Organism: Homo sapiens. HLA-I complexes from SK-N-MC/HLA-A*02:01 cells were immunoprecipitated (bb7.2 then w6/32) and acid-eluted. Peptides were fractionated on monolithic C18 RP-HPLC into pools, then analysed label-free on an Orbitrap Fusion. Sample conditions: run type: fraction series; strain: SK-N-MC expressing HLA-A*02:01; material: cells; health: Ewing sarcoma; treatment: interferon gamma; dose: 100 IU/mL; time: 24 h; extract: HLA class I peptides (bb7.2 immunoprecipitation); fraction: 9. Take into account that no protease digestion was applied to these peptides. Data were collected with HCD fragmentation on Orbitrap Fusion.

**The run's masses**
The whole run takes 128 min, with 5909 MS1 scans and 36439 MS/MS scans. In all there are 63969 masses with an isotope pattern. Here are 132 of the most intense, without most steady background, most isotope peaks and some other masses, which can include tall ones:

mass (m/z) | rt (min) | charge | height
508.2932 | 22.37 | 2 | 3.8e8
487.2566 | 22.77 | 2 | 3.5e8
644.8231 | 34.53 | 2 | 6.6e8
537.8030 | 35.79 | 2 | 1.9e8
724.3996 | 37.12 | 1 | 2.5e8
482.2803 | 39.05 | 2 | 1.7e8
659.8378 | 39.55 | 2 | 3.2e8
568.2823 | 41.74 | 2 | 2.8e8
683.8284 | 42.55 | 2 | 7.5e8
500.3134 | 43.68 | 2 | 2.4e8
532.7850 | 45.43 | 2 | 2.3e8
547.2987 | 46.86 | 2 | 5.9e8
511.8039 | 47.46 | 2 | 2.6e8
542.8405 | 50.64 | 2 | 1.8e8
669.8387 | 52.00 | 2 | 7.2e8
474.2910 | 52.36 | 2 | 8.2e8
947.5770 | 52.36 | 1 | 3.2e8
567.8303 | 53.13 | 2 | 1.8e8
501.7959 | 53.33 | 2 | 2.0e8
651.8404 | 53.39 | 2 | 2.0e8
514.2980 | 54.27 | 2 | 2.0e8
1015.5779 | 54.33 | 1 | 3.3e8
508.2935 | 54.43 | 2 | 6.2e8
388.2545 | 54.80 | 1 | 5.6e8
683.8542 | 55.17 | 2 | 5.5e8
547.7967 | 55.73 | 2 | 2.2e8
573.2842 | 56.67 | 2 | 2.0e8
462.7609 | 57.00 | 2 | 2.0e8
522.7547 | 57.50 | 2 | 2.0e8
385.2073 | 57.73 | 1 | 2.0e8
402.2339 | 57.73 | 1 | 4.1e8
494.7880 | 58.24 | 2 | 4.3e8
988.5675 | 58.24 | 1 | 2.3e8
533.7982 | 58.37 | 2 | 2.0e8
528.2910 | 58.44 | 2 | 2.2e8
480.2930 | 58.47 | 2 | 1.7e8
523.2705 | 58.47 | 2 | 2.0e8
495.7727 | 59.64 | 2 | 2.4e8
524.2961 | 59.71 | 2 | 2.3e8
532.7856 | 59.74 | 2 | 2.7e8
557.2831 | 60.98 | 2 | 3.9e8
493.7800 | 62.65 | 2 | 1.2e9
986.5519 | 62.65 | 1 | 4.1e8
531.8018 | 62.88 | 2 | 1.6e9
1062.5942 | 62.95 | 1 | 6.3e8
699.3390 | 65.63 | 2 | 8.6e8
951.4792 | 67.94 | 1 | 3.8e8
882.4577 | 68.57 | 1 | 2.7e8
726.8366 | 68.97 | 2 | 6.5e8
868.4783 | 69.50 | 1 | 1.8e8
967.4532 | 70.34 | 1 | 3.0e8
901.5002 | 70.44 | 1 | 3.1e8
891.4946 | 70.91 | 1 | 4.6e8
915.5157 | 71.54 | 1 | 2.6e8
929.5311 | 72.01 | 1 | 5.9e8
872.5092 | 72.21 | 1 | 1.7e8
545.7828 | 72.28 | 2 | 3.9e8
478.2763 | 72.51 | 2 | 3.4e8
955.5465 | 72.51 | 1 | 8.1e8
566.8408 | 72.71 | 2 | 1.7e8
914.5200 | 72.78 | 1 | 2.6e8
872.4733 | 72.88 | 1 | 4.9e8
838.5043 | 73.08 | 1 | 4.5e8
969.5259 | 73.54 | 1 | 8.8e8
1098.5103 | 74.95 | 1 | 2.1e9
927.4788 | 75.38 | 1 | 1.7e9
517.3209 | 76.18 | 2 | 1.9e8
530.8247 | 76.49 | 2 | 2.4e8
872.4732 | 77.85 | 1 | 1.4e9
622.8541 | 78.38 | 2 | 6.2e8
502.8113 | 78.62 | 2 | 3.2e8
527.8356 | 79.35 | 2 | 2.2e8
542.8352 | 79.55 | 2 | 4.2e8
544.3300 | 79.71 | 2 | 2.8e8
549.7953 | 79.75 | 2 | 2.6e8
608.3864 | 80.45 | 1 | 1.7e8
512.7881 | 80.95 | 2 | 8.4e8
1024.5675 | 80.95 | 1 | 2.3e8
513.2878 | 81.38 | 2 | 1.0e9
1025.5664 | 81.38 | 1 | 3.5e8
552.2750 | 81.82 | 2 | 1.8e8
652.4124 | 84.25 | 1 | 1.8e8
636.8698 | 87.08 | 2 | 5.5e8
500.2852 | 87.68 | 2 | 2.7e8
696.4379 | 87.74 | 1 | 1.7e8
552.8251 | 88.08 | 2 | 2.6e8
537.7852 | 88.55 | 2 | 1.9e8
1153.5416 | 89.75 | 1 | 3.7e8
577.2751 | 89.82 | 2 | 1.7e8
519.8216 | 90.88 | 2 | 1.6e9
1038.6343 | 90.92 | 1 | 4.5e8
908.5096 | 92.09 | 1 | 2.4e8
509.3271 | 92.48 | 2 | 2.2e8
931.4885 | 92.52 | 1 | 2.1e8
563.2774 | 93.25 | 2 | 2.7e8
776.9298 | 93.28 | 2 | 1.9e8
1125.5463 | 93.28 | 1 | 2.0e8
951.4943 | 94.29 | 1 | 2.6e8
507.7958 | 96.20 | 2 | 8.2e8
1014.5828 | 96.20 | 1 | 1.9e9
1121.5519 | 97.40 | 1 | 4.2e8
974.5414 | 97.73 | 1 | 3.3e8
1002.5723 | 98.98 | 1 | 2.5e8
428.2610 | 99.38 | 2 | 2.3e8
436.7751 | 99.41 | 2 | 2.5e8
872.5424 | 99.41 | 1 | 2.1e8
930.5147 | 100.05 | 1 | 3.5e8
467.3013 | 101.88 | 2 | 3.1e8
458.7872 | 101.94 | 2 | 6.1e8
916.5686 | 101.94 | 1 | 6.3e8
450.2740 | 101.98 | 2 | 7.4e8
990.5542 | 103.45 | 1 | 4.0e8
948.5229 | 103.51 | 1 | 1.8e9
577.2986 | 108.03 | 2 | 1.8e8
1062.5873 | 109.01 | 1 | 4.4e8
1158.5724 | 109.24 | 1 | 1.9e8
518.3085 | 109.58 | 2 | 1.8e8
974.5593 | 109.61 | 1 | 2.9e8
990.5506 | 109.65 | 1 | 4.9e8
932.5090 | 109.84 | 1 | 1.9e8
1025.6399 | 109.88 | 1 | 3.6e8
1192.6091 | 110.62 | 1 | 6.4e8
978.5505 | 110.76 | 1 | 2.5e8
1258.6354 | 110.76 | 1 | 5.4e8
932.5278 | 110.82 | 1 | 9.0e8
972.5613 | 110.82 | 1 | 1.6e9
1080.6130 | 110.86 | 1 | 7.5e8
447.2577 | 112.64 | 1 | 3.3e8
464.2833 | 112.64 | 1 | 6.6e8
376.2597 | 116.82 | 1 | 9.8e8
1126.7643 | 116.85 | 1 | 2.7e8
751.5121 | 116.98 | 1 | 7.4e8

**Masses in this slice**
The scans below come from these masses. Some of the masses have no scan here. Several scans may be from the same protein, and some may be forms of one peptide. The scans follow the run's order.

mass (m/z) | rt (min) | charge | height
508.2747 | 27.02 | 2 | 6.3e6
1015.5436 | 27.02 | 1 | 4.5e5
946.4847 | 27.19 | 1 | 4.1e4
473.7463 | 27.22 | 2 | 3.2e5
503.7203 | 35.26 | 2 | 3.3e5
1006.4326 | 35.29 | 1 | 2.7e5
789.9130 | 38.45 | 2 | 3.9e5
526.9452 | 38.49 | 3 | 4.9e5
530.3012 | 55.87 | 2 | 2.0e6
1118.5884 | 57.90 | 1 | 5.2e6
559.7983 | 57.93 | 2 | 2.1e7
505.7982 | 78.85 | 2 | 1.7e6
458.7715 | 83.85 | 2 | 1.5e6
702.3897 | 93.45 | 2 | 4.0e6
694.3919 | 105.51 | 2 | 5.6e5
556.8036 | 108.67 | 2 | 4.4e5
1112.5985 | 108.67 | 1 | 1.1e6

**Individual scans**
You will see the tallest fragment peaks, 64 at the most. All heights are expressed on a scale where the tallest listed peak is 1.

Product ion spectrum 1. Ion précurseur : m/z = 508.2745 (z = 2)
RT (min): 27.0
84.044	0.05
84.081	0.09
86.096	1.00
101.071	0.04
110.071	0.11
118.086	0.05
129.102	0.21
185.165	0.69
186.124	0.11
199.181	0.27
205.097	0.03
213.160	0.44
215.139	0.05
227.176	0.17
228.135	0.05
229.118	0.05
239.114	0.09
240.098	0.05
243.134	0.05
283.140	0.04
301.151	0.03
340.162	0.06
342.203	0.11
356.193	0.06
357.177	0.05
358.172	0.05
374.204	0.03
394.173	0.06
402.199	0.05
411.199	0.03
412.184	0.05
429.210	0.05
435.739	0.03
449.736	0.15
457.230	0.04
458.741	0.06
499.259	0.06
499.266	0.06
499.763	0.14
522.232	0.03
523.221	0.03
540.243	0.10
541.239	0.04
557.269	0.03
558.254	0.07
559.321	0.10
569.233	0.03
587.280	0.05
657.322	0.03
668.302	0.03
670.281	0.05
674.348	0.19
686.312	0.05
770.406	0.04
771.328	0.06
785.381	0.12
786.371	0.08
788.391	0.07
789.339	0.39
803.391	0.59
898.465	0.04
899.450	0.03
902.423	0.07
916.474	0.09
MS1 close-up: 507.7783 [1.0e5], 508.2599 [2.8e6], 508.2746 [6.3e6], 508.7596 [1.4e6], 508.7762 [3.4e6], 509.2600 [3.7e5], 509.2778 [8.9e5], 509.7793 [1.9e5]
Peak annotations:
118.086: y1 +V
374.204: y3 +QQ
559.321: y5 +GK
674.348: y6 +D
803.391: y7 +E
402.199: y7 2+
916.474: y8 +L
458.741: y8 2+
213.160: b2 +VL
342.203: b3 +E
457.230: b4 +D
770.406: b7 +GKQ
898.465: b8 +Q
449.736: b8 2+
228.135: y2-H2O
229.118: y2-NH3
356.193: y3-H2O
357.177: y3-NH3
657.322: y6-NH3
785.381: y7-H2O
786.371: y7-NH3
899.450: y8-NH3
185.165: a2
499.266: precursor-H2O 2+
499.763: precursor-NH3 2+
186.124: internal-GK
215.139: internal-LE-CO
243.134: internal-LE
301.151: internal-DGK
429.210: internal-DGKQ
84.044: E-H2O immonium
84.081: K-NH3 immonium
86.096: L/I immonium
101.071: Q immonium
Best candidate: VLEDGKQQV
Conf.: 0.99
Protein: Kinesin-like protein KIF2A (KIF2A, O00139) (or a close relative)
Another precursor seems to contribute: ILDSGATHTT (2+), giving b2 227.176, y3 358.172, y6 587.280, y8 789.339, y9 902.423

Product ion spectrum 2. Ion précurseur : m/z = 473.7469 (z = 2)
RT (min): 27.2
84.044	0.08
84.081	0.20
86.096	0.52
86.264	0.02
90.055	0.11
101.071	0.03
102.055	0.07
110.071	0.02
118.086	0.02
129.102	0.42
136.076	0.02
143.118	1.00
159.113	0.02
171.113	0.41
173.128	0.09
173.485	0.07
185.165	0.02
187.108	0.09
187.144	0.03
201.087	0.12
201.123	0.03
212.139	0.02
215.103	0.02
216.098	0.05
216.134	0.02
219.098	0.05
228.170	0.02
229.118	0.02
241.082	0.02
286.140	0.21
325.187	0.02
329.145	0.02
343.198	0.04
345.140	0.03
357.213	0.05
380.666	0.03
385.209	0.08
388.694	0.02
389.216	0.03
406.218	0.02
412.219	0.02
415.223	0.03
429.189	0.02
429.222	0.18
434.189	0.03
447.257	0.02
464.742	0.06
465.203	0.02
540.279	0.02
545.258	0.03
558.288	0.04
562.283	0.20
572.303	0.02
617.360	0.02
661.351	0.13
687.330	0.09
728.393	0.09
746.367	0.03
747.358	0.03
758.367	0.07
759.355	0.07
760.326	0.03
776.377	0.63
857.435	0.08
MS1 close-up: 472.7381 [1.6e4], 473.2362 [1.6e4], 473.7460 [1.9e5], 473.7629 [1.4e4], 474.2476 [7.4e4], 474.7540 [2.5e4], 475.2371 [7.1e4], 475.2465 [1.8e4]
Peak annotations:
90.055: y1 +A
219.098: y2 +E
434.189: y4 +SQ
562.283: y5 +K
661.351: y6 +V
776.377: y7 +D
388.694: y7 2+
171.113: b2 +GL
286.140: b3 +D
385.209: b4 +V
728.393: b7 +KSQ
857.435: b8 +E
429.222: b8 2+
201.087: y2-H2O
329.145: y3-H2O
545.258: y5-NH3
758.367: y7-H2O
759.355: y7-NH3
143.118: a2
357.213: a4
464.742: precursor-H2O 2+
187.108: internal-DV-CO
201.123: internal-LD-CO
215.103: internal-DV
216.098: internal-SQ
216.134: internal-KS
228.170: internal-VK
229.118: internal-LD
343.198: internal-DVK
345.140: internal-SQE
84.044: E-H2O immonium
84.081: K-NH3 immonium
86.096: L/I immonium
101.071: Q immonium
102.055: E immonium
Best candidate: GLDVKSQEA
Conf.: 0.99
Protein: Probable ATP-dependent RNA helicase DDX27 (DDX27, Q96GQ7)

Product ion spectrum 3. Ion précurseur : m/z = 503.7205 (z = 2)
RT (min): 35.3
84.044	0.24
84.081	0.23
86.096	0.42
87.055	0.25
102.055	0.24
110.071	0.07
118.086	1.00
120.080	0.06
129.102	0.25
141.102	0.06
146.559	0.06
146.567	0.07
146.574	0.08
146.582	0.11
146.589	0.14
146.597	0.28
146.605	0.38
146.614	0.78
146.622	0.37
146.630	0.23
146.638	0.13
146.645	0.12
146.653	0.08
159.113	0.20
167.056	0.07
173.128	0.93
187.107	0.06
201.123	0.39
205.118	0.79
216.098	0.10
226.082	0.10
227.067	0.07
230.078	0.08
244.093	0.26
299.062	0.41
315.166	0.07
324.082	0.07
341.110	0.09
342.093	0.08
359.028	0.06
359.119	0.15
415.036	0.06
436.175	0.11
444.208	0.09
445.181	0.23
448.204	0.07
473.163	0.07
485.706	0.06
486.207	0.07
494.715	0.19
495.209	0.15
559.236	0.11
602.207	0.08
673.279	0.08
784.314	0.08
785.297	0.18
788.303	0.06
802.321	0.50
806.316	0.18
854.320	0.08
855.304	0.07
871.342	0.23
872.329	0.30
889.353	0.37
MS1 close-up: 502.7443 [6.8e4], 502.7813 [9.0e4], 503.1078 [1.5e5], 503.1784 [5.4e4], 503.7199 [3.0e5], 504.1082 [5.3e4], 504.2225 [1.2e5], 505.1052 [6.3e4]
Peak annotations:
118.086: y1 +V
205.118: y2 +S
448.204: y4 +NE
806.316: y7 +NED
201.123: b2 +SL
315.166: b3 +N
444.208: b4 +E
559.236: b5 +D
673.279: b6 +N
802.321: b7 +E
889.353: b8 +S
187.107: y2-H2O
788.303: y7-H2O
784.314: b7-H2O
785.297: b7-NH3
871.342: b8-H2O
872.329: b8-NH3
173.128: a2
494.715: precursor-H2O 2+
495.209: precursor-NH3 2+
216.098: internal-NE-CO
226.082: internal-NE-H2O
230.078: internal-DN
244.093: internal-NE
341.110: internal-NED-H2O
359.119: internal-NED
473.163: internal-NEDN
84.044: E-H2O immonium
86.096: L/I immonium
87.055: N immonium
102.055: E immonium
Best candidate: SLNEDNESV
Conf.: 0.99
Protein: Kinesin-like protein KIF2A (KIF2A, O00139)

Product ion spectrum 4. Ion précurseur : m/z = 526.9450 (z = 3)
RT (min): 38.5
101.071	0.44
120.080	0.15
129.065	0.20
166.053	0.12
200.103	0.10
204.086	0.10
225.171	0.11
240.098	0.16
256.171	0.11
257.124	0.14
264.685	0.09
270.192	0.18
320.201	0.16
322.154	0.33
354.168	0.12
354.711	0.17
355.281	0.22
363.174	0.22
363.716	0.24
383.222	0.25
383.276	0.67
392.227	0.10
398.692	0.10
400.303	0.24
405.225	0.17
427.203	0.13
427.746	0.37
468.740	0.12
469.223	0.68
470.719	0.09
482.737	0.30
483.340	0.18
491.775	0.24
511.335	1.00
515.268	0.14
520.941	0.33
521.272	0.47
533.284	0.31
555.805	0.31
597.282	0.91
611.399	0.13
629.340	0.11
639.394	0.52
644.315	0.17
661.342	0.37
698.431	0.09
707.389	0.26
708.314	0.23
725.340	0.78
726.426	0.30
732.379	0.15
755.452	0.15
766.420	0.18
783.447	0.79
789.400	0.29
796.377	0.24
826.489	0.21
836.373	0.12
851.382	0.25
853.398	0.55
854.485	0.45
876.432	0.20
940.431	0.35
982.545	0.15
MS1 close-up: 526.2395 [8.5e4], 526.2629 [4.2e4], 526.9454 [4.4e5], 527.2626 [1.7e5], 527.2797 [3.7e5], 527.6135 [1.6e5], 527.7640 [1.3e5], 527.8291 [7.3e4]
Peak annotations:
166.053: y1 +M[Oxidation]
322.154: y2 +R
469.223: y3 +F
597.282: y4 +Q
725.340: y5 +Q
363.174: y5 2+
796.377: y6 +A
398.692: y6 2+
853.398: y7 +G
427.203: y7 2+
940.431: y8 +S
470.719: y8 2+
270.192: b2 +RL
383.276: b3 +L
511.335: b4 +Q
256.171: b4 2+
639.394: b5 +Q
320.201: b5 2+
726.426: b6 +S
363.716: b6 2+
783.447: b7 +G
392.227: b7 2+
854.485: b8 +A
427.746: b8 2+
982.545: b9 +Q
491.775: b9 2+
555.805: b10 2+ +Q
629.340: b11 2+ +F
707.389: b12 2+ +R
405.225: y3-CH4SO
533.284: y4-CH4SO
661.342: y5-CH4SO
708.314: y5-NH3
732.379: y6-CH4SO
789.400: y7-CH4SO
836.373: y7-NH3
876.432: y8-CH4SO
354.711: b6-H2O 2+
766.420: b7-NH3
383.222: b7-H2O 2+
355.281: a3
483.340: a4
611.399: a5
698.431: a6
755.452: a7
826.489: a8
520.941: precursor-H2O 3+
521.272: precursor-NH3 3+
129.065: internal-GA
200.103: internal-AQ
257.124: internal-QQ
101.071: Q immonium
120.080: F immonium
Best candidate: RLLQQSGAQQFRM[Oxidation]
Conf.: 0.99
Protein: UAP56-interacting factor (FYTTD1, Q96QD9)

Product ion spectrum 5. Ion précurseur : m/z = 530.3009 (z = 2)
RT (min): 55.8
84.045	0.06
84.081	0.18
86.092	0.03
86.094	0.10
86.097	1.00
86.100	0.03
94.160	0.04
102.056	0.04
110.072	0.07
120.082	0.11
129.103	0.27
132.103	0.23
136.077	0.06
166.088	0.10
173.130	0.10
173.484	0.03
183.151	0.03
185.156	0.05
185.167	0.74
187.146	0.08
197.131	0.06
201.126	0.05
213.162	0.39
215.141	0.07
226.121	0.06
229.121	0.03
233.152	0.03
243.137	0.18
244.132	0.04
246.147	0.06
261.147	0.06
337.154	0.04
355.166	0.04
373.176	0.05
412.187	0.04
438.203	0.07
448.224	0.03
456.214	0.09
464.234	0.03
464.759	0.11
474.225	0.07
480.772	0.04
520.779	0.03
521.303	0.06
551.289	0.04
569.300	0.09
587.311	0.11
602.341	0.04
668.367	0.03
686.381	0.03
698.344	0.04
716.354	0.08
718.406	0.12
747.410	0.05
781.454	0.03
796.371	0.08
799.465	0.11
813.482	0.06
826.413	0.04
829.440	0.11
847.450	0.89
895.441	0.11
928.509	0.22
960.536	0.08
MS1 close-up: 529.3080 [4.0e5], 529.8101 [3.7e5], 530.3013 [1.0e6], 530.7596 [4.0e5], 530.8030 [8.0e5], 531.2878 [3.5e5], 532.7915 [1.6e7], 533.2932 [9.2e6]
Peak annotations:
132.103: y1 +L
261.147: y2 +E
718.406: y6
847.450: y7 +E
960.536: y8 +I
480.772: y8 2+
213.162: b2 +VI
686.381: b6
799.465: b7 +I
928.509: b8 +E
464.759: b8 2+
243.137: y2-H2O
829.440: y7-H2O
668.367: b6-H2O
781.454: b7-H2O
185.167: a2
521.303: precursor-H2O 2+
187.146: internal-TI-CO
197.131: internal-TI-H2O
215.141: internal-TI
244.132: internal-DK
355.166: internal-EDK-H2O
373.176: internal-EDK
474.225: internal-EDKT
84.045: E-H2O immonium
84.081: K-NH3 immonium
86.097: L/I immonium
102.056: E immonium
Best candidate: VIEDKTIEL
Conf.: 0.98
Protein: F-box/WD repeat-containing protein 11 (FBXW11, Q9UKB1)

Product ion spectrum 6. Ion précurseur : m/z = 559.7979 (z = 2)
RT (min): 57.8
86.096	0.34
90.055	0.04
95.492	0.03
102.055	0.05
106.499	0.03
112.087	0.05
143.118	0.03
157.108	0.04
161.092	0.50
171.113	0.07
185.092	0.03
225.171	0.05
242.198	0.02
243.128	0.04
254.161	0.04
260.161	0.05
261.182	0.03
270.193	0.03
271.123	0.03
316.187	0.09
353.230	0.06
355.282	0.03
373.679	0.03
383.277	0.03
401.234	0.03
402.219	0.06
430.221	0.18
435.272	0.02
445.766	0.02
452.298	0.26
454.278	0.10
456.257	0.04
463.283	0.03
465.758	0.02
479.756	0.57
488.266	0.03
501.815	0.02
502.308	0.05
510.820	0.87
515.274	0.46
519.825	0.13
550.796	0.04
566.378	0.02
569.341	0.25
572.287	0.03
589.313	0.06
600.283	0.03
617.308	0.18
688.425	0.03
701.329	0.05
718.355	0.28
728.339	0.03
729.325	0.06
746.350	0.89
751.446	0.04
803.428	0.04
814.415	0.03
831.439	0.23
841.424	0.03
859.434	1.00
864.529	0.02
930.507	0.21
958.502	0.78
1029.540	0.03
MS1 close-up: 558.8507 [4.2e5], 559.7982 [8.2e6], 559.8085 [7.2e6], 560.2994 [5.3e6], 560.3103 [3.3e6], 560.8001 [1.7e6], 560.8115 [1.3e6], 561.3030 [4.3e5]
Peak annotations:
90.055: y1 +A
161.092: y2 +A
260.161: y3 +V
718.355: y7
831.439: y8 +I
401.234: b3 +RMI
488.266: b4 +S
617.308: b5 +E
746.350: b6 +E
373.679: b6 2+
859.434: b7 +L
430.221: b7 2+
958.502: b8 +V
479.756: b8 2+
1029.540: b9 +A
515.274: b9 2+
271.123: b2-NH3
600.283: b5-NH3
728.339: b6-H2O
729.325: b6-NH3
841.424: b7-H2O
589.313: a5
930.507: a8
550.796: precursor-H2O 2+
143.118: internal-VA-CO
171.113: internal-VA
86.096: L/I immonium
102.055: E immonium
112.087: R-NH3 immonium
Best candidate: RMISEELVAA
Conf.: 0.99
Protein: Leucine-rich repeat and WD repeat-containing protein 1 (LRWD1, Q9UFC0)

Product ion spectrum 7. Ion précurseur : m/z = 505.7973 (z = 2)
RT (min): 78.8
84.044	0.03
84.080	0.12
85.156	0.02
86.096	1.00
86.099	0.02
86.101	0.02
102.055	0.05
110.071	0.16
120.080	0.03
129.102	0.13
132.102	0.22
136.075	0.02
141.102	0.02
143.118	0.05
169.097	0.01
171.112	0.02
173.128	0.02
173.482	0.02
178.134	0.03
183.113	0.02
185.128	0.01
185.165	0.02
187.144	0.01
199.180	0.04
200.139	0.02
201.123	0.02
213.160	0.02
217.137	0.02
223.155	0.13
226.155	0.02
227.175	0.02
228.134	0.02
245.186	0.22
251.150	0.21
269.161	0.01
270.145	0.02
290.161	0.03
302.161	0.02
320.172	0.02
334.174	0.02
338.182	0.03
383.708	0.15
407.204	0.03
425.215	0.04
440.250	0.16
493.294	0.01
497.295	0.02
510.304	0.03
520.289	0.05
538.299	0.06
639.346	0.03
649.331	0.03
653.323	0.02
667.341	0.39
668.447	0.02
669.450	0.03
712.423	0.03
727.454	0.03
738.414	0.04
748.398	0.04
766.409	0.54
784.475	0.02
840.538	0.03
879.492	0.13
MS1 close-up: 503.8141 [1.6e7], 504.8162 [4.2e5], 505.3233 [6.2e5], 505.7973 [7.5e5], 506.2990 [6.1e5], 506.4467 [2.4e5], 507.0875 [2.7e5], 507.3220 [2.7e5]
Peak annotations:
132.102: y1 +I
245.186: y2 +L
251.150: b2 +HL
338.182: b3 +S
425.215: b4 +S
538.299: b5 +I
667.341: b6 +E
334.174: b6 2+
766.409: b7 +V
383.708: b7 2+
879.492: b8 +L
440.250: b8 2+
227.175: y2-H2O
320.172: b3-H2O
407.204: b4-H2O
520.289: b5-H2O
649.331: b6-H2O
748.398: b7-H2O
223.155: a2
510.304: a5
639.346: a6
738.414: a7
173.128: internal-LS-CO
183.113: internal-LS-H2O
185.165: internal-VL-CO
201.123: internal-LS
213.160: internal-VL
84.044: E-H2O immonium
86.096: L/I immonium
102.055: E immonium
110.071: H immonium
Best candidate: HLSSIEVLI
Conf.: 0.99
Protein: Probable ATP-dependent RNA helicase DDX27 (DDX27, Q96GQ7)

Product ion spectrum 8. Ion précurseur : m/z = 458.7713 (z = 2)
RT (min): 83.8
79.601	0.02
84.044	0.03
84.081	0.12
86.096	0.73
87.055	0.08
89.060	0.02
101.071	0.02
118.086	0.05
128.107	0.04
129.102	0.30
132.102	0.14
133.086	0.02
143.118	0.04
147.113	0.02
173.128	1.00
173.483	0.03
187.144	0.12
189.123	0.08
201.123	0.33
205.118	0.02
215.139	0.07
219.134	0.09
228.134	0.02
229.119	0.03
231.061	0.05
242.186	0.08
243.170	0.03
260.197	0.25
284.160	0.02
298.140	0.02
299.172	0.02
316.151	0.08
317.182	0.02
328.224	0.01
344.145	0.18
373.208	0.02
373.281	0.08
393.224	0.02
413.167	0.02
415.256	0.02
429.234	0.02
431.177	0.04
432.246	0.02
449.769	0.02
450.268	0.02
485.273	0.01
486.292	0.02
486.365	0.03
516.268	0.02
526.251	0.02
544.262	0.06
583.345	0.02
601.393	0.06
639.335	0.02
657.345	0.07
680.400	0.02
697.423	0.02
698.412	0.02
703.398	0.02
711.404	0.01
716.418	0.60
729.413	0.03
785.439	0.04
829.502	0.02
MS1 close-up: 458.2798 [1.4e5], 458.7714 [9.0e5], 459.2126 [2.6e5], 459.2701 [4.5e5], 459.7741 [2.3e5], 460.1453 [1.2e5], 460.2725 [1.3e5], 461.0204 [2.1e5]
Peak annotations:
132.102: y1 +L
260.197: y2 +K
373.281: y3 +I
486.365: y4 +I
601.393: y5 +D
716.418: y6 +D
829.502: y7 +L
415.256: y7 2+
201.123: b2 +SL
316.151: b3 +D
431.177: b4 +D
544.262: b5 +I
657.345: b6 +I
785.439: b7 +K
393.224: b7 2+
242.186: y2-H2O
243.170: y2-NH3
698.412: y6-H2O
298.140: b3-H2O
413.167: b4-H2O
526.251: b5-H2O
639.335: b6-H2O
173.128: a2
516.268: a5
449.769: precursor-H2O 2+
229.119: internal-LD
231.061: internal-DD
344.145: internal-LDD
84.081: K-NH3 immonium
86.096: L/I immonium
450.268: precursor-H2O 2+ isotope
Best candidate: SLDDIIKL
Conf.: 0.99
Protein: UAP56-interacting factor (FYTTD1, Q96QD9) (or a close relative)

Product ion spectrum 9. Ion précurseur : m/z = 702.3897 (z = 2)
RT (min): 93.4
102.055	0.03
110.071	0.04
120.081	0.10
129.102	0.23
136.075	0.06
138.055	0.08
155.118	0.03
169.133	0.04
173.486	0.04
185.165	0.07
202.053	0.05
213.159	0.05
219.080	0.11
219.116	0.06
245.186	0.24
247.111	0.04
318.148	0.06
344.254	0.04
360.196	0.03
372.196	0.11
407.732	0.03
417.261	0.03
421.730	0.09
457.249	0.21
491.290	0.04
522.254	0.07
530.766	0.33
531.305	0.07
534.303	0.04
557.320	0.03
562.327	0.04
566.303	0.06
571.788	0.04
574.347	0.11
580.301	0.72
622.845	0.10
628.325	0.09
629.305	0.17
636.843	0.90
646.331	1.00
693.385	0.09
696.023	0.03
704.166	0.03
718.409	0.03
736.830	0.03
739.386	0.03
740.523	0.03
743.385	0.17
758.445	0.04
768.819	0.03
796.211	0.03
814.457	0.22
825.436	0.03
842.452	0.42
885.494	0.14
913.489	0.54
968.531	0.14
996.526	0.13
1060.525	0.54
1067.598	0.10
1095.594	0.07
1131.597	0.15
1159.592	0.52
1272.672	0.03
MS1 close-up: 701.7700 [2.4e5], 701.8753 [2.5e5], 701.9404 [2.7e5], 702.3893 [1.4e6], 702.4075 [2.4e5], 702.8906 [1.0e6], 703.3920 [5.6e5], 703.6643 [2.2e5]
Peak annotations:
245.186: y2 +LL
344.254: y3 +V
491.290: y4 +M[Oxidation]
562.327: y5 +A
758.445: y7 +PV
417.261: b3 +RLF
531.305: b4 +N
646.331: b5 +D
743.385: b6 +P
372.196: b6 2+
842.452: b7 +V
421.730: b7 2+
913.489: b8 +A
457.249: b8 2+
1060.525: b9 +M[Oxidation]
530.766: b9 2+
1159.592: b10 +V
580.301: b10 2+
1272.672: b11 +L
636.843: b11 2+
628.325: b5-H2O
629.305: b5-NH3
996.526: b9-CH4SO
522.254: b9-NH3 2+
1095.594: b10-CH4SO
571.788: b10-NH3 2+
814.457: a7
885.494: a8
1131.597: a10
693.385: precursor-H2O 2+
185.165: internal-VL-CO
213.159: internal-VL
219.080: internal-AM[Oxidation]
219.116: internal-M[Oxidation]V-CO
247.111: internal-M[Oxidation]V
318.148: internal-VAM[Oxidation]
360.196: internal-M[Oxidation]VL
120.081: F immonium
Best candidate: RLFNDPVAM[Oxidation]VLL
Conf.: 0.99
Protein: Dol-P-Man:Man(5)GlcNAc(2)-PP-Dol alpha-1,3-mannosyltransferase (ALG3, Q92685)

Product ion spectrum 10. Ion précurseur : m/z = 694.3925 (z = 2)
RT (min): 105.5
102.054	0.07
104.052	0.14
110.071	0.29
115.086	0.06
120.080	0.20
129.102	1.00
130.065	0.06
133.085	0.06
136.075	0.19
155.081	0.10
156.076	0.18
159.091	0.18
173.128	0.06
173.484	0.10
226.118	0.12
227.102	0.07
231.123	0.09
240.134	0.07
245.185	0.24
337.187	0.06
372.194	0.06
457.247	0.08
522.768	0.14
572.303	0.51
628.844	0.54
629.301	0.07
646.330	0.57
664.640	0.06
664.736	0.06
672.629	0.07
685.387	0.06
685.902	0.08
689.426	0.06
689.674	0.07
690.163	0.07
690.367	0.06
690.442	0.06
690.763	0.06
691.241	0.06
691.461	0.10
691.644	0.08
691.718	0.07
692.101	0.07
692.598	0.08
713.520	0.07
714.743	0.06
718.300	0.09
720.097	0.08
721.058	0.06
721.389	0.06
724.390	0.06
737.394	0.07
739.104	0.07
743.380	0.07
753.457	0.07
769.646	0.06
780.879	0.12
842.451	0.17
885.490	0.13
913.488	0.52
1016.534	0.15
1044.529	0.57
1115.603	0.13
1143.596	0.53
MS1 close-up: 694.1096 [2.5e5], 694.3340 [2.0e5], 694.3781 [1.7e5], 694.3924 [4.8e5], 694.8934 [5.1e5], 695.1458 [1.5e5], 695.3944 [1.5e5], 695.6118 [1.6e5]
Against scan 9, the neutral mass is about 15.99 Da lighter. Recurring here: scan 9's b5, b6, b6 2+, b7, b8, b8 2+ and y2. Moved by the same mass, divided by the ion's charge: scan 9's b9 to 1044.529, b9 2+ to 522.768, b10 to 1143.596, b10 2+ to 572.303, b11 2+ to 628.844.
Peak annotations:
245.185: y2 +LL
646.330: b5
743.380: b6 +P
372.194: b6 2+
842.451: b7 +V
913.488: b8 +A
457.247: b8 2+
1044.529: b9 +M
522.768: b9 2+
1143.596: b10 +V
572.303: b10 2+
628.844: b11 2+ +L
629.301: b5-NH3
885.490: a8
1016.534: a9
1115.603: a10
685.387: precursor-H2O 2+
104.052: M immonium
120.080: F immonium
Best candidate: RLFNDPVAMVLL
Conf.: 0.99
Protein: Dol-P-Man:Man(5)GlcNAc(2)-PP-Dol alpha-1,3-mannosyltransferase (ALG3, Q92685)

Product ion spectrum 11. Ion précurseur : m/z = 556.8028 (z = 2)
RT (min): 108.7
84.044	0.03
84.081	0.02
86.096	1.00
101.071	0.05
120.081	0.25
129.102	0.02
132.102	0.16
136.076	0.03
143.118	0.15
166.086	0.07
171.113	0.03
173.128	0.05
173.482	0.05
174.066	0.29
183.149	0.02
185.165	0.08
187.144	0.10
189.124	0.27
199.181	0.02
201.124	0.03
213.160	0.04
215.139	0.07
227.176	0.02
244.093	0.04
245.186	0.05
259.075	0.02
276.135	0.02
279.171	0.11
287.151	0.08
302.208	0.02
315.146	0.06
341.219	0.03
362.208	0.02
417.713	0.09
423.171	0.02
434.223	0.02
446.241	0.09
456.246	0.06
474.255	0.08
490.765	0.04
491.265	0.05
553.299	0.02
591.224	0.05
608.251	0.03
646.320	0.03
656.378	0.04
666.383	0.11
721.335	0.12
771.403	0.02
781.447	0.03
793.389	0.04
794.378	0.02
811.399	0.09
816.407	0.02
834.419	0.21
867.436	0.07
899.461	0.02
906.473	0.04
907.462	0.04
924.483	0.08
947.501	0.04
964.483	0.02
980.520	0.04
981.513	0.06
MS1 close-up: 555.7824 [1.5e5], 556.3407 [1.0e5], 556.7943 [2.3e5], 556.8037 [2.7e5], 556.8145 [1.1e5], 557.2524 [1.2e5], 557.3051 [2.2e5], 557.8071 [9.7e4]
Peak annotations:
132.102: y1 +I
189.124: y2 +G
302.208: y3 +I
215.139: b2 +TL
362.208: b3 +F
811.399: b7
924.483: b8 +I
981.513: b9 +G
171.113: y2-H2O
646.320: b6-H2O
793.389: b7-H2O
794.378: b7-NH3
906.473: b8-H2O
907.462: b8-NH3
964.483: b9-NH3
187.144: a2
86.096: L/I immonium
120.081: F immonium
Best candidate: TLFTSNFIGI
Conf.: 0.99
Protein: Dol-P-Man:Man(5)GlcNAc(2)-PP-Dol alpha-1,3-mannosyltransferase (ALG3, Q92685)

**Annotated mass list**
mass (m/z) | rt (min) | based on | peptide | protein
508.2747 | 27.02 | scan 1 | VLEDGKQQV | KIF2A (or a close relative)
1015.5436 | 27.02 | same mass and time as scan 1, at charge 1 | VLEDGKQQV | KIF2A (or a close relative)
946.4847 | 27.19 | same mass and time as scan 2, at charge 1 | GLDVKSQEA | DDX27
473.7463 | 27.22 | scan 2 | GLDVKSQEA | DDX27
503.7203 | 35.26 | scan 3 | SLNEDNESV | KIF2A
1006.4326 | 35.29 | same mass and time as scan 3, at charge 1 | SLNEDNESV | KIF2A
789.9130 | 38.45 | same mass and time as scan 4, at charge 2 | RLLQQSGAQQFRM[Oxidation] | FYTTD1
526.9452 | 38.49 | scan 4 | RLLQQSGAQQFRM[Oxidation] | FYTTD1
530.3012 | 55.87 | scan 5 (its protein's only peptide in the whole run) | VIEDKTIEL | FBXW11 (rests on one peptide)
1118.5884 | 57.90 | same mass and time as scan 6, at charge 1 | RMISEELVAA | LRWD1
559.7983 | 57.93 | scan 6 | RMISEELVAA | LRWD1
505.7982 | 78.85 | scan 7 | HLSSIEVLI | DDX27
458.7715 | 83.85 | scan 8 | SLDDIIKL | FYTTD1 (or a close relative)
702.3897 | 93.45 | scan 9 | RLFNDPVAM[Oxidation]VLL | ALG3
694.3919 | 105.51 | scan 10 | RLFNDPVAMVLL | ALG3
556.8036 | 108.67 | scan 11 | TLFTSNFIGI | ALG3
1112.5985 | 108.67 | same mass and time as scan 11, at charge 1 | TLFTSNFIGI | ALG3

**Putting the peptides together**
- Scans 1 and 3: 2 peptides of Kinesin-like protein KIF2A (KIF2A, O00139). These scans cover residues 31-39 and 386-394 of its 706 residues. 1 of the peptides could also come from a close relative.
- Scans 2 and 7: 2 peptides of Probable ATP-dependent RNA helicase DDX27 (DDX27, Q96GQ7). These scans cover residues 295-303 and 330-338 of its 765 residues.
- Scans 4 and 8: 2 peptides of UAP56-interacting factor (FYTTD1, Q96QD9). These scans cover residues 33-40 and 56-68 of its 318 residues. 1 of the peptides could also come from a close relative.
- Scans 9, 10 and 11: 2 peptides of Dol-P-Man:Man(5)GlcNAc(2)-PP-Dol alpha-1,3-mannosyltransferase (ALG3, Q92685). These scans cover residues 171-182 and 341-350 of its 438 residues.